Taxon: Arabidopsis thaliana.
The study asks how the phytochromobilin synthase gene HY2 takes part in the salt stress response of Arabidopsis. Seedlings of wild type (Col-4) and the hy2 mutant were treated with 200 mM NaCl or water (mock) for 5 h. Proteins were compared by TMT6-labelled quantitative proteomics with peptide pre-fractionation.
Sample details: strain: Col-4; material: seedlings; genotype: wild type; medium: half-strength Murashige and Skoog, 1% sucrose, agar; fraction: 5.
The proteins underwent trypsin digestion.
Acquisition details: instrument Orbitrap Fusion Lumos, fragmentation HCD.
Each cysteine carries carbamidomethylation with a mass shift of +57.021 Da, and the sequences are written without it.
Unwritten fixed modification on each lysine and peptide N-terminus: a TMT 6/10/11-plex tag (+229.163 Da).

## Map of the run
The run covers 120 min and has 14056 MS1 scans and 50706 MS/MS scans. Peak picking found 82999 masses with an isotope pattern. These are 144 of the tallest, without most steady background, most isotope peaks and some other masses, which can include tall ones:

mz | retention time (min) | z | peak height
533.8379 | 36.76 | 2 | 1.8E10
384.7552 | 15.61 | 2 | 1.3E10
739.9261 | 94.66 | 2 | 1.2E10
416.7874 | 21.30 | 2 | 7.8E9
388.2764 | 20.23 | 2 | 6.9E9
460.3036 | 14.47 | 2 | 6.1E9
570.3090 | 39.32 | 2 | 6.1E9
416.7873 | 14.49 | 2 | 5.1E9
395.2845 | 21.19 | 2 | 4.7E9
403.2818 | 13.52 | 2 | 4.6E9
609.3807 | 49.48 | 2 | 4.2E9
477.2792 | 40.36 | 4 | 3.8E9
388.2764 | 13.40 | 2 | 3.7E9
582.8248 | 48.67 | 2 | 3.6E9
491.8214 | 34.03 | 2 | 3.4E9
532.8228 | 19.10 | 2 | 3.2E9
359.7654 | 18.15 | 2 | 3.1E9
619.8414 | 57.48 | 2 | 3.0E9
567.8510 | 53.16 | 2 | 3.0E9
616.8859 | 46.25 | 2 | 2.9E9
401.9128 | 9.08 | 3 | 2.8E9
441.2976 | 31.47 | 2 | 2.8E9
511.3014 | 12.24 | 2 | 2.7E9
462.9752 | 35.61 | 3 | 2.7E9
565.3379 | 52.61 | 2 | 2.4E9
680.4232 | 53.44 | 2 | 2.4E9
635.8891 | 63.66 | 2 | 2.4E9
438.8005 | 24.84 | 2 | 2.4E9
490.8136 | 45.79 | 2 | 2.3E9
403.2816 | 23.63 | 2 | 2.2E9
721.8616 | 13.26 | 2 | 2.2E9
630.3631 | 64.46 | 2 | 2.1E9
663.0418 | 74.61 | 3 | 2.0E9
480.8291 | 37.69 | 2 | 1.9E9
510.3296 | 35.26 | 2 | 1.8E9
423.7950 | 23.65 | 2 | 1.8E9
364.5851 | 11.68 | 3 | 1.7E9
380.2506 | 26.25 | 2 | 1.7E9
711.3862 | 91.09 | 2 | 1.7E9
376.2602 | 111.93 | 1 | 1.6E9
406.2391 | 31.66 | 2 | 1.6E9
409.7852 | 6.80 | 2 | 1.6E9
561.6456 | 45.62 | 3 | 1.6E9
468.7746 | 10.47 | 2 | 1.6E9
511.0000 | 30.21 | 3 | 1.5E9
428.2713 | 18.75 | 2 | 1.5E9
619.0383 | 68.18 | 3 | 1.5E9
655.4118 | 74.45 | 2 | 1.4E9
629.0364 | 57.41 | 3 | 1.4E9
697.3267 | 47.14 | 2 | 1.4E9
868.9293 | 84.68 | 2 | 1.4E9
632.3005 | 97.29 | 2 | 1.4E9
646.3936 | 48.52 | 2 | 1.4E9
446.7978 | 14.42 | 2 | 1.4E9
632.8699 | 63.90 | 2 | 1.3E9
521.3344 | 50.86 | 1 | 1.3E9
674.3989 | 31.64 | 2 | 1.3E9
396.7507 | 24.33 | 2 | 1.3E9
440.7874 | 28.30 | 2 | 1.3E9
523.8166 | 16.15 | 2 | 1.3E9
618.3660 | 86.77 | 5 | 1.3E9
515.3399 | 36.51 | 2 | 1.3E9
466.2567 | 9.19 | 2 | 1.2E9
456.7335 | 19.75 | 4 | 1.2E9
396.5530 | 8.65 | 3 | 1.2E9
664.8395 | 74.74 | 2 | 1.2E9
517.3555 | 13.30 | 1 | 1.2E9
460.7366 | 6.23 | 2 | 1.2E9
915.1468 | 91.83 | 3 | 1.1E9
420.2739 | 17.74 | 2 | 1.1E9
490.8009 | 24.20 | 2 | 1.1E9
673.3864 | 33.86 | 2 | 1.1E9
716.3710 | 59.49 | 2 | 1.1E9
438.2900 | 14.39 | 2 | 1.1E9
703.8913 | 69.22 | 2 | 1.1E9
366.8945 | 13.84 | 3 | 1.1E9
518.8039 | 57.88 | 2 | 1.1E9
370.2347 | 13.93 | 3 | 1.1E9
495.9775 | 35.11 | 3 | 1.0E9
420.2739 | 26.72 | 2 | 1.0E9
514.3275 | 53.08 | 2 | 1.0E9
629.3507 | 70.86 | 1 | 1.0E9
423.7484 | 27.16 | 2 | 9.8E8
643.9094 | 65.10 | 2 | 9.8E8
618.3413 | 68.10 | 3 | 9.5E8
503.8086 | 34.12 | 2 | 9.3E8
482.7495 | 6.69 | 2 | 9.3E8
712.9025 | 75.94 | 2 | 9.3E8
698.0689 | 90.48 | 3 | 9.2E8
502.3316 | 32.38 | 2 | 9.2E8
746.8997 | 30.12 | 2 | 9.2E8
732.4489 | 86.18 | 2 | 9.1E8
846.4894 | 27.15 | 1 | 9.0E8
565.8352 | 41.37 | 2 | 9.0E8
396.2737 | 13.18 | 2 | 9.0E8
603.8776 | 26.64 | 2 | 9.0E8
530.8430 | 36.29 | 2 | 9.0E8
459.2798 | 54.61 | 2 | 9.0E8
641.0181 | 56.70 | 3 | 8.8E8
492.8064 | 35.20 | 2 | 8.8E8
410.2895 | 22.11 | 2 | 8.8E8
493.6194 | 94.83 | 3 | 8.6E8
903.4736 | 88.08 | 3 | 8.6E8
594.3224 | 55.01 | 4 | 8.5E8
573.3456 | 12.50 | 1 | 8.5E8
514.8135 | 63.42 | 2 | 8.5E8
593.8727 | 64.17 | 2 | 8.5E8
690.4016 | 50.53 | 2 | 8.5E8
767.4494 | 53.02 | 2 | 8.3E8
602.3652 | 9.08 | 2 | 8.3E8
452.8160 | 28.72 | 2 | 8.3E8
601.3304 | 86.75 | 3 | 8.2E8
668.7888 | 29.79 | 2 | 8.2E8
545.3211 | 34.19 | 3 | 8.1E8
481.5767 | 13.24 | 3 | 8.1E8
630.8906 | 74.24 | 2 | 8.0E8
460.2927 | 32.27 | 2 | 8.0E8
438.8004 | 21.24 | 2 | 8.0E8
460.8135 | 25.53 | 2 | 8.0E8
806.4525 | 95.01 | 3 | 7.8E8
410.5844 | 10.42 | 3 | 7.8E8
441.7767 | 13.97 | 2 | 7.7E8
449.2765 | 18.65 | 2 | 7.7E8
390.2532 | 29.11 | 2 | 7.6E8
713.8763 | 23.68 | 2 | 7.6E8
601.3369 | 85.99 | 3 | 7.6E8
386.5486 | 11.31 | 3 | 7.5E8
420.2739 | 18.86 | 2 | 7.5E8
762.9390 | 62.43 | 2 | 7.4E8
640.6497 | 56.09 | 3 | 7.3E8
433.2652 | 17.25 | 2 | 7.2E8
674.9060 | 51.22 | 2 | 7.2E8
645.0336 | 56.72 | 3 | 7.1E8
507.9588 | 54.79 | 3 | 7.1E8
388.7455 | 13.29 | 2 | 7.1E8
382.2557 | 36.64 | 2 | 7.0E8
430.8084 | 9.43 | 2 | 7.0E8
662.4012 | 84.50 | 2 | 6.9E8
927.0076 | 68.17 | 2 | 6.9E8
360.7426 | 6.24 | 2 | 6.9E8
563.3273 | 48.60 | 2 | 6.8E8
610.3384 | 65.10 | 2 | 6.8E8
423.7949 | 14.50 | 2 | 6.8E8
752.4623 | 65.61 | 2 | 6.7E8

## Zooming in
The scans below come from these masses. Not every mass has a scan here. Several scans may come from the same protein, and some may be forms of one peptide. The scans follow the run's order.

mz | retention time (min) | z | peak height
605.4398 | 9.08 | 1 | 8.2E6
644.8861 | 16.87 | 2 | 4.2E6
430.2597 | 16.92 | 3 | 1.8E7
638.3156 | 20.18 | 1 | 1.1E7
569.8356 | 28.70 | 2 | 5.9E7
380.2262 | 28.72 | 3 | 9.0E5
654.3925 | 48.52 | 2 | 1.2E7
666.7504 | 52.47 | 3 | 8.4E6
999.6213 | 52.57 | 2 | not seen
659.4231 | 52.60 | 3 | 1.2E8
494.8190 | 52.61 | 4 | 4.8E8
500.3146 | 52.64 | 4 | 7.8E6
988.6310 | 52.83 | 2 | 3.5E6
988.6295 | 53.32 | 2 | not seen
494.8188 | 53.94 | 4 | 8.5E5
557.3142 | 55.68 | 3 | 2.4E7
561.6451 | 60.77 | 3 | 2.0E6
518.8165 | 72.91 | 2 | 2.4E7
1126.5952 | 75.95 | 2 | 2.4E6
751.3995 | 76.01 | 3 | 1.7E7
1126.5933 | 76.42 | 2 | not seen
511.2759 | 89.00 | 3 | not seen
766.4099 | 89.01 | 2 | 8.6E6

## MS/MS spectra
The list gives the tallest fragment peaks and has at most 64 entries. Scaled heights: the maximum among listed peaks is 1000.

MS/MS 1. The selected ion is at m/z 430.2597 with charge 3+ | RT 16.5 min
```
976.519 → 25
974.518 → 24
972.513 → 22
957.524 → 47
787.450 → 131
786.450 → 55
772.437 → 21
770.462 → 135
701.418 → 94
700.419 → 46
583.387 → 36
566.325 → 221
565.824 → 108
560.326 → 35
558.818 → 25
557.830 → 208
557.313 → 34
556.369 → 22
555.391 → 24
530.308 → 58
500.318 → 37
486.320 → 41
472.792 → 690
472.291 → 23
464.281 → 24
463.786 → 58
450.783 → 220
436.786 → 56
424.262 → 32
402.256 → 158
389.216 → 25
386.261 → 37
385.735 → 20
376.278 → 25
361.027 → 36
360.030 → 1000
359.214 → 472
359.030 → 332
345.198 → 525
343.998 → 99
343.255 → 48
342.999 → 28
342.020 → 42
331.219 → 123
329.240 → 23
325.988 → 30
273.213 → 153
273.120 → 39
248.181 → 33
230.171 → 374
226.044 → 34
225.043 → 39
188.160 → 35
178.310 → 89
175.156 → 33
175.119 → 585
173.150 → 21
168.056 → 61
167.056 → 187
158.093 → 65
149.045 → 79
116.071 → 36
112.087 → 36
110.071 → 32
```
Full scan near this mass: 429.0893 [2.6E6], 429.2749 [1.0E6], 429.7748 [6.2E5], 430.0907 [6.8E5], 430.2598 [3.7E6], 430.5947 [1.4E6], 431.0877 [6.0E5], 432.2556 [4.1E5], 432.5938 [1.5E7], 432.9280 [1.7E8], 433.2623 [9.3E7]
Peptide candidates:
1) DPTKVDR - firm
Protein: S-adenosylmethionine synthase 4 (METK4, Q9LUT2) (or a close relative)
Peak labels: imm R-NH3 at 112.087, y1-NH3 at 158.093, y1 at 175.119, whole tag at 230.171, y2-NH3 at 273.120, b1 at 345.198, y3 at 389.216, y5++ at 424.262, b4++ at 450.783, y6-H2O++ at 463.786, y6-NH3++ at 464.281, y6++ at 472.792, b5++ at 500.318, int. PTK at 556.369, b6++ at 557.830, int. PTKVD at 770.462

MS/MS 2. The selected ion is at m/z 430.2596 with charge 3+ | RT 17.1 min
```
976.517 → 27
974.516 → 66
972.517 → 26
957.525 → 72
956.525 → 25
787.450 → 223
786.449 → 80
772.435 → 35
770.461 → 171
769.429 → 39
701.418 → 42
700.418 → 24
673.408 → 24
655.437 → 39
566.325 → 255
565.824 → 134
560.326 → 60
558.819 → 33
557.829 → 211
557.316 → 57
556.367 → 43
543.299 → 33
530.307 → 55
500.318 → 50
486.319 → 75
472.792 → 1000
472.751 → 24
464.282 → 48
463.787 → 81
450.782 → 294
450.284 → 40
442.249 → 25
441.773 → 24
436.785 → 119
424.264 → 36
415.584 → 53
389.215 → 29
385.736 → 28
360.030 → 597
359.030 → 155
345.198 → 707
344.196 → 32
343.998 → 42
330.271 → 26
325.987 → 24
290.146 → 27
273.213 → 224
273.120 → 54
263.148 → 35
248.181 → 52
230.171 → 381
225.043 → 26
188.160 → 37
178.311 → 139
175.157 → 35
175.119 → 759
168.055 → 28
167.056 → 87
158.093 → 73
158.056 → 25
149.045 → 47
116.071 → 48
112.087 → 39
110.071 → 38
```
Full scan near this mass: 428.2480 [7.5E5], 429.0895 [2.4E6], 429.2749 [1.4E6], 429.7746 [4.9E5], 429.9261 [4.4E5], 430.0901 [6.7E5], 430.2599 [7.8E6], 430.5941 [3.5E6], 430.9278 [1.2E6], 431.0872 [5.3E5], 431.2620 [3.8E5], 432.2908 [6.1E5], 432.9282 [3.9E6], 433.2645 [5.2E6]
The same precursor as scan 1. Recurring here: that scan's b1, b4++, b5++, b6++, y1, y3, y5++ and y6++.
Peptide candidates:
1) DPTKVDR - firm
Protein: S-adenosylmethionine synthase 4 (METK4, Q9LUT2) (or a close relative)
Peak labels: imm R-NH3 at 112.087, y1-NH3 at 158.093, y1 at 175.119, whole tag at 230.171, y2-NH3 at 273.120, y2 at 290.146, b1 at 345.198, y3 at 389.215, y5++ at 424.264, b4-H2O++ at 441.773, b2 at 442.249, b4++ at 450.782, y6-H2O++ at 463.787, y6-NH3++ at 464.282, y6++ at 472.792, b5++ at 500.318, b3 at 543.299, int. PTK at 556.367, b6++ at 557.829, int. PTKV at 655.437, int. TKVD at 673.408, int. PTKVD at 770.461

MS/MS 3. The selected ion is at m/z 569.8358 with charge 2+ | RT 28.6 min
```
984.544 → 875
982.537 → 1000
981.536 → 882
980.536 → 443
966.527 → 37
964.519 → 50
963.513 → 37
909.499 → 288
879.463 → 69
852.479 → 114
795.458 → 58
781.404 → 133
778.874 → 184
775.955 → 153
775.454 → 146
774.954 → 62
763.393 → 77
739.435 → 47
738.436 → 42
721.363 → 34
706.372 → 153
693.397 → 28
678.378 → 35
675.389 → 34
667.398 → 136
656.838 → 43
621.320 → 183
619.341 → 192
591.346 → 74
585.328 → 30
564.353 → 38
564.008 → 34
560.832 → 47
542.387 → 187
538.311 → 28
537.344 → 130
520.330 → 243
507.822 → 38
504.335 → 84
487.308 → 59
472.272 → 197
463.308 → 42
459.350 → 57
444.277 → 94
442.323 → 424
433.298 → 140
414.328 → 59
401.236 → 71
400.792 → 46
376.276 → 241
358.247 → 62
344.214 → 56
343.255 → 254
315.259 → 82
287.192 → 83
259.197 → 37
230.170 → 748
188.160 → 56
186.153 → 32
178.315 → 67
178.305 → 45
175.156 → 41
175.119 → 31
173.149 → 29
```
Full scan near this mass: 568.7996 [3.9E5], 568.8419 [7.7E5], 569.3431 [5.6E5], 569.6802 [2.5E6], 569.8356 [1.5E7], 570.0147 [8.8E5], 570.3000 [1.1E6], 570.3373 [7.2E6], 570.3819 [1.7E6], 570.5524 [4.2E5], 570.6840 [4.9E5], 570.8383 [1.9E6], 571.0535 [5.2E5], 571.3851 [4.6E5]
Peptide candidates:
1) GGGAFSGK - firm
Protein: S-adenosylmethionine synthase 4 (METK4, Q9LUT2) (or a close relative)
Peak labels: whole tag at 230.170, a1 at 259.197, b1 at 287.192, b2 at 344.214, y1 at 376.276, b3 at 401.236, y2 at 433.298, a4 at 444.277, b4 at 472.272, y3 at 520.330, prec-H2O++ at 560.832, a5 at 591.346, b5 at 619.341, y4 at 667.398, a6 at 678.378, b6 at 706.372, y5 at 738.436, b7 at 763.393, y6 at 795.458, y7 at 852.479

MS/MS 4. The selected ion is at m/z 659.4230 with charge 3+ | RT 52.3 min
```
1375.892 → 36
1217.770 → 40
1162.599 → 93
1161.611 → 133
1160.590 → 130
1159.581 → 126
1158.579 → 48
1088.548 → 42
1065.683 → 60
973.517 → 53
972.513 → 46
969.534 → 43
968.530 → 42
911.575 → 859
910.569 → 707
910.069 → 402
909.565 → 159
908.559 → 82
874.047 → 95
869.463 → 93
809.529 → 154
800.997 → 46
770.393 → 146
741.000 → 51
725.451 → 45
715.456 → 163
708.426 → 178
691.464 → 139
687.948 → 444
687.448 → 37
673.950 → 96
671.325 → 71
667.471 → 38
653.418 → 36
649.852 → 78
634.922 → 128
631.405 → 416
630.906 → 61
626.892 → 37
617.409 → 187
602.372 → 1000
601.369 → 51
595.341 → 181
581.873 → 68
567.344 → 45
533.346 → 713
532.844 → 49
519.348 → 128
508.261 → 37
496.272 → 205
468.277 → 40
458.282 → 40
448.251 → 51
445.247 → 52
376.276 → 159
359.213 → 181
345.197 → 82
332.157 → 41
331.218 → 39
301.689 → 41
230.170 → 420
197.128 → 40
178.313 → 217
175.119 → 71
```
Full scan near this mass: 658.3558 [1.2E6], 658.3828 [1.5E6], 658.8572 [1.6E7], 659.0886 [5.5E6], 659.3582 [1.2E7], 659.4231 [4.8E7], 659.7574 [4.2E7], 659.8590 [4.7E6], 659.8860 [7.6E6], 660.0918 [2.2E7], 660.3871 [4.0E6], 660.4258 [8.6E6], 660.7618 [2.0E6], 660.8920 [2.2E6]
Peptide candidates:
1) EHVIKPVIPEK - firm
Protein: S-adenosylmethionine synthase 4 (METK4, Q9LUT2) (or a close relative)
Peak labels: int. PV at 197.128, whole tag at 230.170, y3++ at 301.689, a1 at 331.218, b1 at 359.213, y1 at 376.276, a2 at 468.277, b2 at 496.272, b5++ at 533.346, a3 at 567.344, b6++ at 581.873, b3 at 595.341, y3 at 602.372, b7++ at 631.405, y7++ at 634.922, prec-H2O+++ at 653.418, int. VIKP at 667.471, b8++ at 687.948, y8++ at 691.464, b4 at 708.426, y4 at 715.456, y9++ at 741.000, b10++ at 800.997, y10++ at 809.529, y6 at 911.575, b5 at 1065.683
Likely also present: DYYVVVSSR, charge 2, m/z 658.86; its peaks: y1 at 175.119, y4 at 448.251, b2 at 508.261, b3 at 671.325, b4 at 770.393, b5 at 869.463, b6 at 968.530, y8 at 972.513

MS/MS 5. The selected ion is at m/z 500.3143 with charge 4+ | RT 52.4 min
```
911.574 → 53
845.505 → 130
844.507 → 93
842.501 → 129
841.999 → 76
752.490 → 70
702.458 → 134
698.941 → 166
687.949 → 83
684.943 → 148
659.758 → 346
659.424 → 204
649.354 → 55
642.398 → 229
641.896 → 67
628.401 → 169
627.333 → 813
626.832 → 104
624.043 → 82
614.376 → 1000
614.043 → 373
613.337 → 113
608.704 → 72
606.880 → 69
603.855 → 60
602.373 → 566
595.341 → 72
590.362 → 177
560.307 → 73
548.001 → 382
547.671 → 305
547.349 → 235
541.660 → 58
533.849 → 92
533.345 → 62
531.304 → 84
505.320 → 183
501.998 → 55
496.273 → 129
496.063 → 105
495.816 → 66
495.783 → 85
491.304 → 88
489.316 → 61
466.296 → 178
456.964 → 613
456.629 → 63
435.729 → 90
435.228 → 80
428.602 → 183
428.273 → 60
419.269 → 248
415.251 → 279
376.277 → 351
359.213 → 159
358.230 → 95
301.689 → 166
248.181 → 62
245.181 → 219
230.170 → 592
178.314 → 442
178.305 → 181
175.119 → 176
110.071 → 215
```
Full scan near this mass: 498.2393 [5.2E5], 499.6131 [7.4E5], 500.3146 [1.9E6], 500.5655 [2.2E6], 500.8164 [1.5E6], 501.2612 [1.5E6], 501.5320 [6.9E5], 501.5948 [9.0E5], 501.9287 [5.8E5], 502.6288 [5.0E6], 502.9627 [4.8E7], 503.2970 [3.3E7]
Peptide candidates: not identified

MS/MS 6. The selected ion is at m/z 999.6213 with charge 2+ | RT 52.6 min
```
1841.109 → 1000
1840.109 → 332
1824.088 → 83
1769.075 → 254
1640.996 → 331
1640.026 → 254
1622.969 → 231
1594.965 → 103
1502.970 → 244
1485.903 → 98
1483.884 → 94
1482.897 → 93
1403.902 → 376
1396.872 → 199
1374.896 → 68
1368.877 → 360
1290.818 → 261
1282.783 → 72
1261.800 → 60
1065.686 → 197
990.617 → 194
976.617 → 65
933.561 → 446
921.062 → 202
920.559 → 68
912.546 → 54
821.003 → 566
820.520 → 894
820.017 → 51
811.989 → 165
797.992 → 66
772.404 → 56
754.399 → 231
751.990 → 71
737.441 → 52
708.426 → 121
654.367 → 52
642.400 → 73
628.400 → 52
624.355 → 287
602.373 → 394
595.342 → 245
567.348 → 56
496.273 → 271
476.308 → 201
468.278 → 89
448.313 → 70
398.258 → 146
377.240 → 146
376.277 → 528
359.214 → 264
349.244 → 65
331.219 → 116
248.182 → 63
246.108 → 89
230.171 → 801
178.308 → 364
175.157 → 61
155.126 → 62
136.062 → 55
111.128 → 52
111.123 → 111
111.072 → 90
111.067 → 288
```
Compared with scan 4, this peptide measures about 21.98 Da heavier. Shared peaks include that scan's b1, b2, b3, b4, b5 and y1. Moved by the same mass, divided by the ion's charge: that scan's b10++ to 811.989, y3 to 624.355, y4 to 737.441, y6 to 933.561, y9++ to 751.990.
Peptide candidates:
1) EHVIKPVIPEK with a sodium ion in place of a proton (+21.982 Da); the site is not settled - good
Protein: S-adenosylmethionine synthase 4 (METK4, Q9LUT2) (or a close relative)
Peak labels: whole tag at 230.171, a1 at 331.219, b1 at 359.214, y1 at 376.277, a2 at 468.278, b2 at 496.273, a3 at 567.348, b3 at 595.342, y3 at 624.355, b4 at 708.426, y4 at 737.441, y9++ at 751.990, b10++ at 811.989, y10++ at 820.520, y6 at 933.561, prec-H2O++ at 990.617, b5 at 1065.686, b7 at 1261.800, y7 at 1290.818, b8 at 1374.896, y8 at 1403.902, y9 at 1502.970, a10 at 1594.965, b10 at 1622.969, y10 at 1640.026

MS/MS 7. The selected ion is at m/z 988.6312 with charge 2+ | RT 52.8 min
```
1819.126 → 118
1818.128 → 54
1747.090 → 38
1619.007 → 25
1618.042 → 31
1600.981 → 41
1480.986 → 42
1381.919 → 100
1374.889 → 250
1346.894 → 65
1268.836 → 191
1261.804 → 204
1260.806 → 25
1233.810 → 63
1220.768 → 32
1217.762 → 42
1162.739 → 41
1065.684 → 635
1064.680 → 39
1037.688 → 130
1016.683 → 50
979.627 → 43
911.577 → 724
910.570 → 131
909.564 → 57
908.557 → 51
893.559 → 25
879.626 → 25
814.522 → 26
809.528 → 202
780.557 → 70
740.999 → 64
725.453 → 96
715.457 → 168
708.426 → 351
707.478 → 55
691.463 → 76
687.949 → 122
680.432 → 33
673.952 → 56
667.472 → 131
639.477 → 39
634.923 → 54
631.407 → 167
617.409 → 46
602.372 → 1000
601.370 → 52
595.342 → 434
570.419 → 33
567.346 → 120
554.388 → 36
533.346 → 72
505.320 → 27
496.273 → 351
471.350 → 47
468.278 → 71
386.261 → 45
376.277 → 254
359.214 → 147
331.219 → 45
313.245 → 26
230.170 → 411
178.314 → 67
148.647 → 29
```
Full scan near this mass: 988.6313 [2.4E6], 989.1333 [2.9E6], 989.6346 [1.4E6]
Same neutral mass as scan 4, in a different charge state and at about the same time. The peaks in common include scan 4's y1, y3, y4, y6, y7++, y8++, y9++ and y10++.
Peptide candidates:
1) EHVIKPVIPEK - firm
Protein: S-adenosylmethionine synthase 4 (METK4, Q9LUT2) (or a close relative)
Peak labels: whole tag at 230.170, a1 at 331.219, b1 at 359.214, y1 at 376.277, a2 at 468.278, int. IK at 471.350, b2 at 496.273, y2 at 505.320, b5++ at 533.346, int. KPV at 554.388, a3 at 567.346, int. VIK at 570.419, b3 at 595.342, y3 at 602.372, b7++ at 631.407, y7++ at 634.923, int. VIKP at 667.472, a4 at 680.432, b8++ at 687.949, y8++ at 691.463, int. HVIK at 707.478, b4 at 708.426, y4 at 715.457, y9++ at 740.999, y10++ at 809.528, y5 at 814.522, y6 at 911.577, prec-H2O++ at 979.627, a5 at 1037.688, b5 at 1065.684, b6 at 1162.739, a7 at 1233.810, b7 at 1261.804, y7 at 1268.836, a8 at 1346.894, b8 at 1374.889, y8 at 1381.919, y9 at 1480.986, b10 at 1600.981, y10 at 1618.042

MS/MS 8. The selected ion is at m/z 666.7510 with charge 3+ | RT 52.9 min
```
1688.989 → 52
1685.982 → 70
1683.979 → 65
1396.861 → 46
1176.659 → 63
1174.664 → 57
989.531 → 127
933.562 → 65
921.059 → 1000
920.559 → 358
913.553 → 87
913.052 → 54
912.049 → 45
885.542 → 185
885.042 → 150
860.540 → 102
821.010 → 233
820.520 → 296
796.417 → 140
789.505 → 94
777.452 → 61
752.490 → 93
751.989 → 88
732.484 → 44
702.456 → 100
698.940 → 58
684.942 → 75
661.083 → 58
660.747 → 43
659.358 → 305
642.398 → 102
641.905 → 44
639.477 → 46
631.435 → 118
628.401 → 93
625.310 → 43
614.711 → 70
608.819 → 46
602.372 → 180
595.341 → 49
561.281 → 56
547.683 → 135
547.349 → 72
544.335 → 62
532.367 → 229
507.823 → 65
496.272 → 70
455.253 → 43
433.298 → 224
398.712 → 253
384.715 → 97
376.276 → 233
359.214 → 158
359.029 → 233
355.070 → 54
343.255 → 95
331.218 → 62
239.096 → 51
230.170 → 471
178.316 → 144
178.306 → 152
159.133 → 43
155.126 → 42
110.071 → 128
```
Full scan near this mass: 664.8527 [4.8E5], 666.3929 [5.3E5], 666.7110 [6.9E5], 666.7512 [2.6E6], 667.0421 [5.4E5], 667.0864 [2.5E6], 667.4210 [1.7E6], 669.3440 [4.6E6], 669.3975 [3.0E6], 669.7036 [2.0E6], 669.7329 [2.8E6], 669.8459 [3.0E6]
The same neutral mass and time as scan 6, whose b2, b3, y6, y9++ and y10++ recur. So this is probably the same peptide, although on its own this scan gives no match.
Peptide candidates: none found

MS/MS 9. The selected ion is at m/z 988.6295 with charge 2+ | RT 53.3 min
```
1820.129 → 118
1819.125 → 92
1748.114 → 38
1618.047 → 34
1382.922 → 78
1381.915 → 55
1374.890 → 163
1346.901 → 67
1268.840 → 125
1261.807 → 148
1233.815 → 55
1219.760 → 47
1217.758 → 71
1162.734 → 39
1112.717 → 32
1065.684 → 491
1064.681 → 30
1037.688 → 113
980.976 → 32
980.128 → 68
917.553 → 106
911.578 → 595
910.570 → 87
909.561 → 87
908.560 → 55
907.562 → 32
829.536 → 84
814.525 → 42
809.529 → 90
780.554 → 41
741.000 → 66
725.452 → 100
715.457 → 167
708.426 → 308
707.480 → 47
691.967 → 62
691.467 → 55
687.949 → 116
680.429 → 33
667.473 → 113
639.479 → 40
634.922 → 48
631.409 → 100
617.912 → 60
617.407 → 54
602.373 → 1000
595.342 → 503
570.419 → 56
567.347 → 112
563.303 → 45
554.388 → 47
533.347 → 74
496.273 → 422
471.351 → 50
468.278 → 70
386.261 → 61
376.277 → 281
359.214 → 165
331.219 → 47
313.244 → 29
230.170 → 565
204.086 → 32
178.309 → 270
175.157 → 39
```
Same neutral mass as scan 4, at another charge. The peaks in common include scan 4's y1, y3, y4, y6, y7++, y8++, y9++ and y10++.
Peptide candidates:
1) EHVIKPVIPEK - firm
Protein: S-adenosylmethionine synthase 4 (METK4, Q9LUT2) (or a close relative)
Peak labels: whole tag at 230.170, a1 at 331.219, b1 at 359.214, y1 at 376.277, a2 at 468.278, int. IK at 471.351, b2 at 496.273, b5++ at 533.347, int. KPV at 554.388, a3 at 567.347, int. VIK at 570.419, b3 at 595.342, y3 at 602.373, b7++ at 631.409, y7++ at 634.922, int. VIKP at 667.473, a4 at 680.429, b8++ at 687.949, y8++ at 691.467, y8++ 13C at 691.967, int. HVIK at 707.480, b4 at 708.426, y4 at 715.457, y9++ at 741.000, y10++ at 809.529, y5 at 814.525, y6 at 911.578, a5 at 1037.688, b5 at 1065.684, b6 at 1162.734, a7 at 1233.815, b7 at 1261.807, y7 at 1268.840, a8 at 1346.901, b8 at 1374.890, y8 at 1381.915, y8 13C at 1382.922, y10 at 1618.047

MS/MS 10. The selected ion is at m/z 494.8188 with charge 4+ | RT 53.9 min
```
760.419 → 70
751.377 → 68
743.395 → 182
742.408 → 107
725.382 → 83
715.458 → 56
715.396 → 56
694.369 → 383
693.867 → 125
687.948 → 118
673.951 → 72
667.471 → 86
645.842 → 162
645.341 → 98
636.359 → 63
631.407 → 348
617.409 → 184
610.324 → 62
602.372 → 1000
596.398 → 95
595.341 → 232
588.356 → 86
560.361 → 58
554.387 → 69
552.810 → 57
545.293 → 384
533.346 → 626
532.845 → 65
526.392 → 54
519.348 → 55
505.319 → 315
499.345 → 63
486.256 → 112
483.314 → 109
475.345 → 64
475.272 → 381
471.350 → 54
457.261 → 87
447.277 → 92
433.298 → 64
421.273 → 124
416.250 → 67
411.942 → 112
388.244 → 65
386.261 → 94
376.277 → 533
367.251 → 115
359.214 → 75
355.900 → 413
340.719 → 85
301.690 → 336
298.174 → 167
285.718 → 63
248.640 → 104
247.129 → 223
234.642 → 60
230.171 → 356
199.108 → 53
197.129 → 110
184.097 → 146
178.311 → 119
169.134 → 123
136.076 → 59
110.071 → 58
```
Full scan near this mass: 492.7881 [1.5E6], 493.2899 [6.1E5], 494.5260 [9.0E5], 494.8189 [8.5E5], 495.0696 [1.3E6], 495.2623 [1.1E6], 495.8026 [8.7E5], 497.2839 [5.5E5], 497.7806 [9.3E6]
The same neutral mass as scan 4, at another charge, but 2 min later. Recurring here: that scan's b3, b5++, b7++, b8++, y1, y3, y3++ and y4.
Peptide candidates:
1) EHVIKPVIPEK - firm
Protein: S-adenosylmethionine synthase 4 (METK4, Q9LUT2) (or a close relative)
Peak labels: imm H at 110.071, int. PV-CO at 169.134, int. PV at 197.129, whole tag at 230.171, b2++ at 248.640, b3++ at 298.174, y3++ at 301.690, b5+++ at 355.900, b1 at 359.214, y1 at 376.277, b7+++ at 421.273, int. IK at 471.350, y2 at 505.319, b5++ at 533.346, int. KPV at 554.387, b3 at 595.341, y3 at 602.372, b7++ at 631.407, int. VIKP at 667.471, b8++ at 687.948, y4 at 715.458

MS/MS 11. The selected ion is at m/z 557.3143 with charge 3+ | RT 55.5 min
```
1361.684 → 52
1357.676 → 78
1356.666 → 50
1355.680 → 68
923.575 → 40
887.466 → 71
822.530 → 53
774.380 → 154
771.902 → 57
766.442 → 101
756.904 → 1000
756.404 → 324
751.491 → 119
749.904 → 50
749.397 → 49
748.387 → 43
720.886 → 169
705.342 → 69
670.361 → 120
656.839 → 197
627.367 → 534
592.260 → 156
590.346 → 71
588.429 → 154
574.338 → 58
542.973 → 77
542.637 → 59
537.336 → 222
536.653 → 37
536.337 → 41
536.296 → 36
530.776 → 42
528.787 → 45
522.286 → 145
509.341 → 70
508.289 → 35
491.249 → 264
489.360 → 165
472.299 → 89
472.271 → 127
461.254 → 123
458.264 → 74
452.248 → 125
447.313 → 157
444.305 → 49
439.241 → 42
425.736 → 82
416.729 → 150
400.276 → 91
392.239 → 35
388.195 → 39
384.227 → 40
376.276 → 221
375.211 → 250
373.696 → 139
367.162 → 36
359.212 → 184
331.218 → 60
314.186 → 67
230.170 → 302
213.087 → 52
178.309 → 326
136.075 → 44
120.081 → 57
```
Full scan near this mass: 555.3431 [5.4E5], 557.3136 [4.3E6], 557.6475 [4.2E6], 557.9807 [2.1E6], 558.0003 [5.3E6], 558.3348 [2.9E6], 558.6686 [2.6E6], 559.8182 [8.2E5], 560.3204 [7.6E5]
Peptide candidates:
1) TCPWLRPD[-18.0106]GK - good
Protein: S-adenosylmethionine synthase 4 (METK4, Q9LUT2) (or a close relative)
Peak labels: whole tag at 230.170, y4++ at 314.186, b1 at 331.218, y1 at 376.276, y5++ at 392.239, b2 at 491.249, b6++ at 522.286, y8++ at 590.346, y4 at 627.367, y9++ at 670.361, y5-NH3 at 766.442, b4 at 774.380, b5 at 887.466

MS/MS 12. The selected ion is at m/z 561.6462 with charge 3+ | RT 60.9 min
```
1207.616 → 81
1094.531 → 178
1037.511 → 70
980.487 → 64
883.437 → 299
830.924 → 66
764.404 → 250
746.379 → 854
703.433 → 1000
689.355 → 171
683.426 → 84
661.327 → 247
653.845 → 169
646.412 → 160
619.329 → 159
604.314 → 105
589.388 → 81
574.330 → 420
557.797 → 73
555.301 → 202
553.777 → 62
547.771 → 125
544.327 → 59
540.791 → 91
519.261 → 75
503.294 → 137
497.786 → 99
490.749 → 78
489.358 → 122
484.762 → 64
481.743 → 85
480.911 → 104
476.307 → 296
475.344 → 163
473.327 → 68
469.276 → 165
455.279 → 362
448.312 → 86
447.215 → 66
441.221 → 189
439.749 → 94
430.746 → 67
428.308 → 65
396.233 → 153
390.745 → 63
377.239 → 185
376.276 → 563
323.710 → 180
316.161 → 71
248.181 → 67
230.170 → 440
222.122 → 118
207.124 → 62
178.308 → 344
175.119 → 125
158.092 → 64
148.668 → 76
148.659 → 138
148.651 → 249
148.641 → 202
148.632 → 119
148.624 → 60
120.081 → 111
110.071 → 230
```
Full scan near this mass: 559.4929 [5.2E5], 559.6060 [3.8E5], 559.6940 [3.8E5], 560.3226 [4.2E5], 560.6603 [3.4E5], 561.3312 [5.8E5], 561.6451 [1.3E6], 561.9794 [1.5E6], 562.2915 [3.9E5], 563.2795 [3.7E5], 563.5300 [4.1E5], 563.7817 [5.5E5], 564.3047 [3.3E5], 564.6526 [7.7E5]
Peptide candidates:
1) FVIGGPHGDAGLTGR - firm
Protein: S-adenosylmethionine synthase 4 (METK4, Q9LUT2) (or a close relative)
Peak labels: imm H at 110.071, imm F at 120.081, y1-NH3 at 158.092, y1 at 175.119, whole tag at 230.170, y3-NH3 at 316.161, b1 at 377.239, a2 at 448.312, b7++ at 469.276, b2 at 476.307, y10-H2O++ at 481.743, y10++ at 490.749, b8++ at 497.786, y5 at 503.294, y11++ at 519.261, y12++ at 547.771, b9++ at 555.301, y6 at 574.330, b3 at 589.388, y13++ at 604.314, b11++ at 619.329, b4 at 646.412, y14++ at 653.845, y7 at 689.355, b5 at 703.433, y8 at 746.379, y9 at 883.437, y10 at 980.487, y11 at 1037.511, y12 at 1094.531, y13 at 1207.616

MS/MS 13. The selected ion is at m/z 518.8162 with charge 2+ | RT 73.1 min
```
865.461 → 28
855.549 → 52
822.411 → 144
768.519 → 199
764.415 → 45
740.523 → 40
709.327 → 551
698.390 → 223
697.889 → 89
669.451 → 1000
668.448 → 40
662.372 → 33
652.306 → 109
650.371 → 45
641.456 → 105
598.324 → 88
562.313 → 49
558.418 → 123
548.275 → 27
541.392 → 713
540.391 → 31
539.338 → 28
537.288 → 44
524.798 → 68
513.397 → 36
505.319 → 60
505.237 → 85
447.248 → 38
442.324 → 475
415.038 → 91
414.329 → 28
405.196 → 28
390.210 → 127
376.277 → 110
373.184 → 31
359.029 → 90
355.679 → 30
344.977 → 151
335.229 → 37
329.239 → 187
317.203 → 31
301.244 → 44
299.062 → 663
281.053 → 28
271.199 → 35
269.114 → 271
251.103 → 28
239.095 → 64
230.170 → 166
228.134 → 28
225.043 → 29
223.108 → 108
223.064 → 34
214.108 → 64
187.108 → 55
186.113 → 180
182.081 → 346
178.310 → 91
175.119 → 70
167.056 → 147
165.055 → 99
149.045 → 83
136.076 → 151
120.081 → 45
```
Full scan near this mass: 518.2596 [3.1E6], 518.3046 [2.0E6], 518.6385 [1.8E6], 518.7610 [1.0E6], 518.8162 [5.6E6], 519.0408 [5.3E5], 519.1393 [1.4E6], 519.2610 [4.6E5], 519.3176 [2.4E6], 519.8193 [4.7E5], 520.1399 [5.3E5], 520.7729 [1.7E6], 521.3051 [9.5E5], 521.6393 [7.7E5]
Peptide candidates:
1) VIVQVSY - firm
Protein: S-adenosylmethionine synthase 4 (METK4, Q9LUT2)
Peak labels: imm Y at 136.076, y1 at 182.081, int. VS at 187.108, int. VQ at 228.134, whole tag at 230.170, y2-H2O at 251.103, y2 at 269.114, a1 at 301.244, b1 at 329.239, a2 at 414.329, b2 at 442.324, a3 at 513.397, b3 at 541.392, a4 at 641.456, b4 at 669.451, a5 at 740.523, b5 at 768.519, b6 at 855.549

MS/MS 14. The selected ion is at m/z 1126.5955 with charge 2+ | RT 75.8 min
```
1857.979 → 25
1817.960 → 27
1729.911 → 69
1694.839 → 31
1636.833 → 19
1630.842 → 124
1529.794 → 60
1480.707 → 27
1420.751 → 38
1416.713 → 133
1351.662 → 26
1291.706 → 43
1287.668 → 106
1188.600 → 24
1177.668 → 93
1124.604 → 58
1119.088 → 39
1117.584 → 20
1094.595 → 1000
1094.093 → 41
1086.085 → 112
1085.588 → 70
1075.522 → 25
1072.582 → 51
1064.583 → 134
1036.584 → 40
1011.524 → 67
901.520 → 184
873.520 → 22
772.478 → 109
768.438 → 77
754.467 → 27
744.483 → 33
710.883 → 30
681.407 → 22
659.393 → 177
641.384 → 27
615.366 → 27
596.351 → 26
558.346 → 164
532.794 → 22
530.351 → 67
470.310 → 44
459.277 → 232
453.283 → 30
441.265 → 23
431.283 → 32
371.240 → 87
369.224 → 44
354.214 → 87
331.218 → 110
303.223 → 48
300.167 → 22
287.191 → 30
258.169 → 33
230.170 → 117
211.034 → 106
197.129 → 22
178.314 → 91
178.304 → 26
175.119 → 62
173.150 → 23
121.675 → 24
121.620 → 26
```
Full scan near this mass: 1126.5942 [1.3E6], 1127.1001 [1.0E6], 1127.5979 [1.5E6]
Peptide candidates:
1) TQVTIEYINESGAM[+15.9949]VPVR - firm
Protein: S-adenosylmethionine synthase 4 (METK4, Q9LUT2)
Peak labels: y1 at 175.119, int. VP at 197.129, whole tag at 230.170, a1 at 303.223, b1 at 331.218, y3-NH3 at 354.214, y3 at 371.240, a2 at 431.283, b2-H2O at 441.265, y4-NH3 at 453.283, b2 at 459.277, y4 at 470.310, a3 at 530.351, b3 at 558.346, b4-H2O at 641.384, b4 at 659.393, y7-CH4SO at 681.407, a5 at 744.483, b5-H2O at 754.467, y8-CH4SO at 768.438, b5 at 772.478, a6 at 873.520, b6 at 901.520, y10-CH4SO at 1011.524, a7 at 1036.584, b7 at 1064.583, y10 at 1075.522, prec-CH4SO++ at 1094.595, prec-H2O++ at 1117.584, y11-CH4SO at 1124.604, b8 at 1177.668, y11 at 1188.600, y12-CH4SO at 1287.668, b9 at 1291.706, y12 at 1351.662, y13-CH4SO at 1416.713, b10 at 1420.751, y13 at 1480.707, y14-CH4SO at 1529.794, y15-CH4SO at 1630.842, y15 at 1694.839, y16-CH4SO at 1729.911, b15-CH4SO at 1817.960, y17-CH4SO at 1857.979

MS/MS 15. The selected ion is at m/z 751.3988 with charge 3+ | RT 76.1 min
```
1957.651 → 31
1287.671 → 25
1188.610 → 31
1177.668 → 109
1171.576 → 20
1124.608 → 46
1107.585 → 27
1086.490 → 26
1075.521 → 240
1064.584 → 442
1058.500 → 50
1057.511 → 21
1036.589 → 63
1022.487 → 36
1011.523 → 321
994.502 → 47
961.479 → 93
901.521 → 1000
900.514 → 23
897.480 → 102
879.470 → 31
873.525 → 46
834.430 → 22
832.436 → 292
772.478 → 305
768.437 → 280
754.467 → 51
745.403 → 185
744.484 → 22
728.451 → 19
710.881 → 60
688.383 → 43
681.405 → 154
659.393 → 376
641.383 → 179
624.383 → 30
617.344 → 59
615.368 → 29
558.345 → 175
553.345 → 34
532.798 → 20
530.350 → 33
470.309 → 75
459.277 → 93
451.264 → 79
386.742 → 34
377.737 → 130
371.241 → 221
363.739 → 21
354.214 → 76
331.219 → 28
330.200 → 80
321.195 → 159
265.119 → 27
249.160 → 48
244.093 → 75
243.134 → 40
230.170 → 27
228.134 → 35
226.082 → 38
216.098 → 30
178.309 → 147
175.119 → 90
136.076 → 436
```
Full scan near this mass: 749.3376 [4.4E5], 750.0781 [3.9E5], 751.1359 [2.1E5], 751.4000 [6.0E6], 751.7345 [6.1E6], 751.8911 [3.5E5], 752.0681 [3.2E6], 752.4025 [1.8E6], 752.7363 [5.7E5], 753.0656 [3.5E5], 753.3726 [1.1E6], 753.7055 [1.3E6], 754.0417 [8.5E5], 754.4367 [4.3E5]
Same neutral mass as scan 14, at another charge and at about the same time. Shared peaks include that scan's b6, b7, b8, y1, y3, y4, y10 and y11.
Peptide candidates:
1) TQVTIEYINESGAM[+15.9949]VPVR - firm
Protein: S-adenosylmethionine synthase 4 (METK4, Q9LUT2)
Peak labels: imm Y at 136.076, y1 at 175.119, int. SGA at 216.098, int. NE-H2O at 226.082, int. QV at 228.134, whole tag at 230.170, int. IE at 243.134, int. NE at 244.093, b1 at 331.219, y3-NH3 at 354.214, y3 at 371.241, b2 at 459.277, y4 at 470.309, a3 at 530.350, y5-CH4SO at 553.345, b3 at 558.345, y5 at 617.344, y6-CH4SO at 624.383, b4-H2O at 641.383, b4 at 659.393, y7-CH4SO at 681.405, y6 at 688.383, a5 at 744.484, y7 at 745.403, b5-H2O at 754.467, y8-CH4SO at 768.437, b5 at 772.478, y8 at 832.436, a6 at 873.525, y9-CH4SO at 897.480, b6 at 901.521, y9 at 961.479, y10-CH4SO at 1011.523, a7 at 1036.589, y10-H2O at 1057.511, y10-NH3 at 1058.500, b7 at 1064.584, y10 at 1075.521, y11-CH4SO at 1124.608, y11-NH3 at 1171.576, b8 at 1177.668, y11 at 1188.610, y12-CH4SO at 1287.671

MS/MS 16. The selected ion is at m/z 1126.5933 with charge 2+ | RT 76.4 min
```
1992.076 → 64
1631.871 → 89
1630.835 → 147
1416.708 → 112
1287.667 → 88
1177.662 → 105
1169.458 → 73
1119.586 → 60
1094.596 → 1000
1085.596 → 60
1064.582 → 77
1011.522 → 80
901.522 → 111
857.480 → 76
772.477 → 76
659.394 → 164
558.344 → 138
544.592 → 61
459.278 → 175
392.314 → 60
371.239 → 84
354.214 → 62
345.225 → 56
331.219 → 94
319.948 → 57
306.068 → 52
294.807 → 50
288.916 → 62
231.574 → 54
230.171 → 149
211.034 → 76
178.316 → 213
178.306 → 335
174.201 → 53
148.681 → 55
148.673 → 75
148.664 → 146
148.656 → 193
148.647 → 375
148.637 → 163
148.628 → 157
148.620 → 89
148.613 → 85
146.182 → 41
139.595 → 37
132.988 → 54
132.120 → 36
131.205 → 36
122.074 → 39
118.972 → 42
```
The same neutral mass as scan 15, in a different charge state and at about the same time. The peaks in common include that scan's b2, b3, b4, b5, b6, b7, b8 and y3.
Peptide candidates:
1) TQVTIEYINESGAM[+15.9949]VPVR - firm
Protein: S-adenosylmethionine synthase 4 (METK4, Q9LUT2)
Peak labels: whole tag at 230.171, b1 at 331.219, y3-NH3 at 354.214, y3 at 371.239, b2 at 459.278, b3 at 558.344, b4 at 659.394, b5 at 772.477, b6 at 901.522, y10-CH4SO at 1011.522, b7 at 1064.582, prec-CH4SO++ at 1094.596, b8 at 1177.662, y12-CH4SO at 1287.667, y13-CH4SO at 1416.708, y15-CH4SO at 1630.835

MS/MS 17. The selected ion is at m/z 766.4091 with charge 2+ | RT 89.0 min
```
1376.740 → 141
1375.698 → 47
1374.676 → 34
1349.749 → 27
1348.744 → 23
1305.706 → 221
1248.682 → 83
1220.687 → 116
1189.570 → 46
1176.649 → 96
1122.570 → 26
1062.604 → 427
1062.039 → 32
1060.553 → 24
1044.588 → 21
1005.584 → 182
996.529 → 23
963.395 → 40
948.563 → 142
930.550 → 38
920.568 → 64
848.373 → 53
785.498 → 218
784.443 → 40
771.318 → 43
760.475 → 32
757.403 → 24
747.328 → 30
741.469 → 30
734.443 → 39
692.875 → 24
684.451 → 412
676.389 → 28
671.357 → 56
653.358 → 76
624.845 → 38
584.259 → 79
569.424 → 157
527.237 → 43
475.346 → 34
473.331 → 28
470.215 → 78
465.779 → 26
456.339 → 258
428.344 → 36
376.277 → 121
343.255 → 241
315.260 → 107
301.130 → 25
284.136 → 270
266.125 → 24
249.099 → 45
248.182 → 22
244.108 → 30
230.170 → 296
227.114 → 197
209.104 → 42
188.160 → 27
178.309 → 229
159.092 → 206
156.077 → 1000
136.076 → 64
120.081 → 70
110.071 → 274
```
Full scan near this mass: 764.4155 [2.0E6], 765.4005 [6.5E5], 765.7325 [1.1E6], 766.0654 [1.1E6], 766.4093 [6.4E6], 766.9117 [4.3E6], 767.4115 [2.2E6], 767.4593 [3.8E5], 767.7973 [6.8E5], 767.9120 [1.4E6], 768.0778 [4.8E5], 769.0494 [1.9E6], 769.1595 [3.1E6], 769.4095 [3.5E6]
Peptide candidates:
1) IIIDTYGGWGAH - firm
Protein: S-adenosylmethionine synthase 4 (METK4, Q9LUT2) (or a close relative)
Peak labels: imm H at 110.071, imm Y at 136.076, y1 at 156.077, imm W at 159.092, y2-H2O at 209.104, y2 at 227.114, whole tag at 230.170, int. GW at 244.108, y3-H2O at 266.125, y3 at 284.136, int. GGW at 301.130, a1 at 315.260, b1 at 343.255, a2 at 428.344, b2 at 456.339, y4 at 470.215, y5 at 527.237, b3 at 569.424, y6 at 584.259, b4 at 684.451, y7 at 747.328, prec-H2O++ at 757.403, b5 at 785.498, y8 at 848.373, a6 at 920.568, b6-H2O at 930.550, b6 at 948.563, y9 at 963.395, b7 at 1005.584, b8-H2O at 1044.588, b8 at 1062.604, y11 at 1189.570, a9 at 1220.687, b9 at 1248.682, b10 at 1305.706, a11 at 1348.744, a11 13C at 1349.749, b11 at 1376.740

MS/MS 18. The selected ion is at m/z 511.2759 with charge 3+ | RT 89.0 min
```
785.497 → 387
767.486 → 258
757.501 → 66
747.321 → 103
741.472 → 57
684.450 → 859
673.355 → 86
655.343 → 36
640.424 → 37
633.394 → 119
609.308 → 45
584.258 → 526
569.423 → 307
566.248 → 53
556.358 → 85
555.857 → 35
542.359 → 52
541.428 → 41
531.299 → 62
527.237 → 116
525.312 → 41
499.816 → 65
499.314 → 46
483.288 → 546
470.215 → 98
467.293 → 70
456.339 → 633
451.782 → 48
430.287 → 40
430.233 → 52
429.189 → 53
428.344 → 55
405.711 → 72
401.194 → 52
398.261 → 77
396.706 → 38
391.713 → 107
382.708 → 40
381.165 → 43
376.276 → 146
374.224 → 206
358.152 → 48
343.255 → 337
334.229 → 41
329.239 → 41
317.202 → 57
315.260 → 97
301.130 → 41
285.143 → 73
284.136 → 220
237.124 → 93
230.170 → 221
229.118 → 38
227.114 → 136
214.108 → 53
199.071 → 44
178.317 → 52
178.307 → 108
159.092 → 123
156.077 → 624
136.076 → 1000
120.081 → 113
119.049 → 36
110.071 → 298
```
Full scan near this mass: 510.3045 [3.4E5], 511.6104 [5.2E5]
Same neutral mass as scan 17, in a different charge state and at about the same time. Shared peaks include that scan's b5, y1, y2, y3, y4, y5, y6 and y7.
Peptide candidates:
1) IIIDTYGGWGAH - firm
Protein: S-adenosylmethionine synthase 4 (METK4, Q9LUT2) (or a close relative)
Peak labels: imm H at 110.071, imm Y at 136.076, y1 at 156.077, imm W at 159.092, y2 at 227.114, int. ID at 229.118, whole tag at 230.170, y3 at 284.136, int. GGW at 301.130, a1 at 315.260, b1 at 343.255, int. GGWG at 358.152, a2 at 428.344, b2 at 456.339, y4 at 470.215, y5 at 527.237, a3 at 541.428, b3 at 569.423, y6 at 584.258, b4 at 684.450, y7 at 747.321, a5 at 757.501, b5-H2O at 767.486, b5 at 785.497

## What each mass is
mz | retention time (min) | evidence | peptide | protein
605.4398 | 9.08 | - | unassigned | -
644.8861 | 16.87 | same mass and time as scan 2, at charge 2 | DPTKVDR | METK4 (or a close relative)
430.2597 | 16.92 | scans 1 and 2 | DPTKVDR | METK4 (or a close relative)
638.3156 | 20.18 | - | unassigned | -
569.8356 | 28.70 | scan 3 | GGGAFSGK | METK4 (or a close relative)
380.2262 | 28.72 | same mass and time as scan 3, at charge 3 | GGGAFSGK | METK4 (or a close relative)
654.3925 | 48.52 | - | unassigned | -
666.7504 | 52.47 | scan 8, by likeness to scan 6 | EHVIKPVIPEK + a sodium ion in place of a proton (+21.982 Da) (site open) | METK4 (or a close relative)
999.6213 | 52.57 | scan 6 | EHVIKPVIPEK with a sodium ion in place of a proton (+21.982 Da) (unlocalised) | METK4 (or a close relative)
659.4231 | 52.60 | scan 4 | EHVIKPVIPEK | METK4 (or a close relative)
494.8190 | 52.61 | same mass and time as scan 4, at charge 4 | EHVIKPVIPEK | METK4 (or a close relative)
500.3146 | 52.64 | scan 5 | unassigned | -
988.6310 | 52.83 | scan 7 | EHVIKPVIPEK | METK4 (or a close relative)
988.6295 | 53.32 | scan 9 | EHVIKPVIPEK | METK4 (or a close relative)
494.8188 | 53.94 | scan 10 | EHVIKPVIPEK | METK4 (or a close relative)
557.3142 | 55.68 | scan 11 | TCPWLRPD[-18.0106]GK | METK4 (or a close relative)
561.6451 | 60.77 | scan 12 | FVIGGPHGDAGLTGR | METK4 (or a close relative)
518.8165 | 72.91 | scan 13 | VIVQVSY | METK4
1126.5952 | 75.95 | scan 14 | TQVTIEYINESGAM[+15.9949]VPVR | METK4
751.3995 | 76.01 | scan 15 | TQVTIEYINESGAM[+15.9949]VPVR | METK4
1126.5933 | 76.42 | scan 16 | TQVTIEYINESGAM[+15.9949]VPVR | METK4
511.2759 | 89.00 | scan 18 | IIIDTYGGWGAH | METK4 (or a close relative)
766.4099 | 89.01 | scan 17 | IIIDTYGGWGAH | METK4 (or a close relative)

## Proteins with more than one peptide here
- Scans 1, 2, 3, 4, 6, 7, 9, 10, 11, 12, 13, 14, 15, 16, 17 and 18: 8 peptides of S-adenosylmethionine synthase 4 (METK4, Q9LUT2). These scans cover residues 160-187, 212-222, 238-252, 254-280 and 302-308 of its 393 residues. 6 of the peptides could also come from a close relative.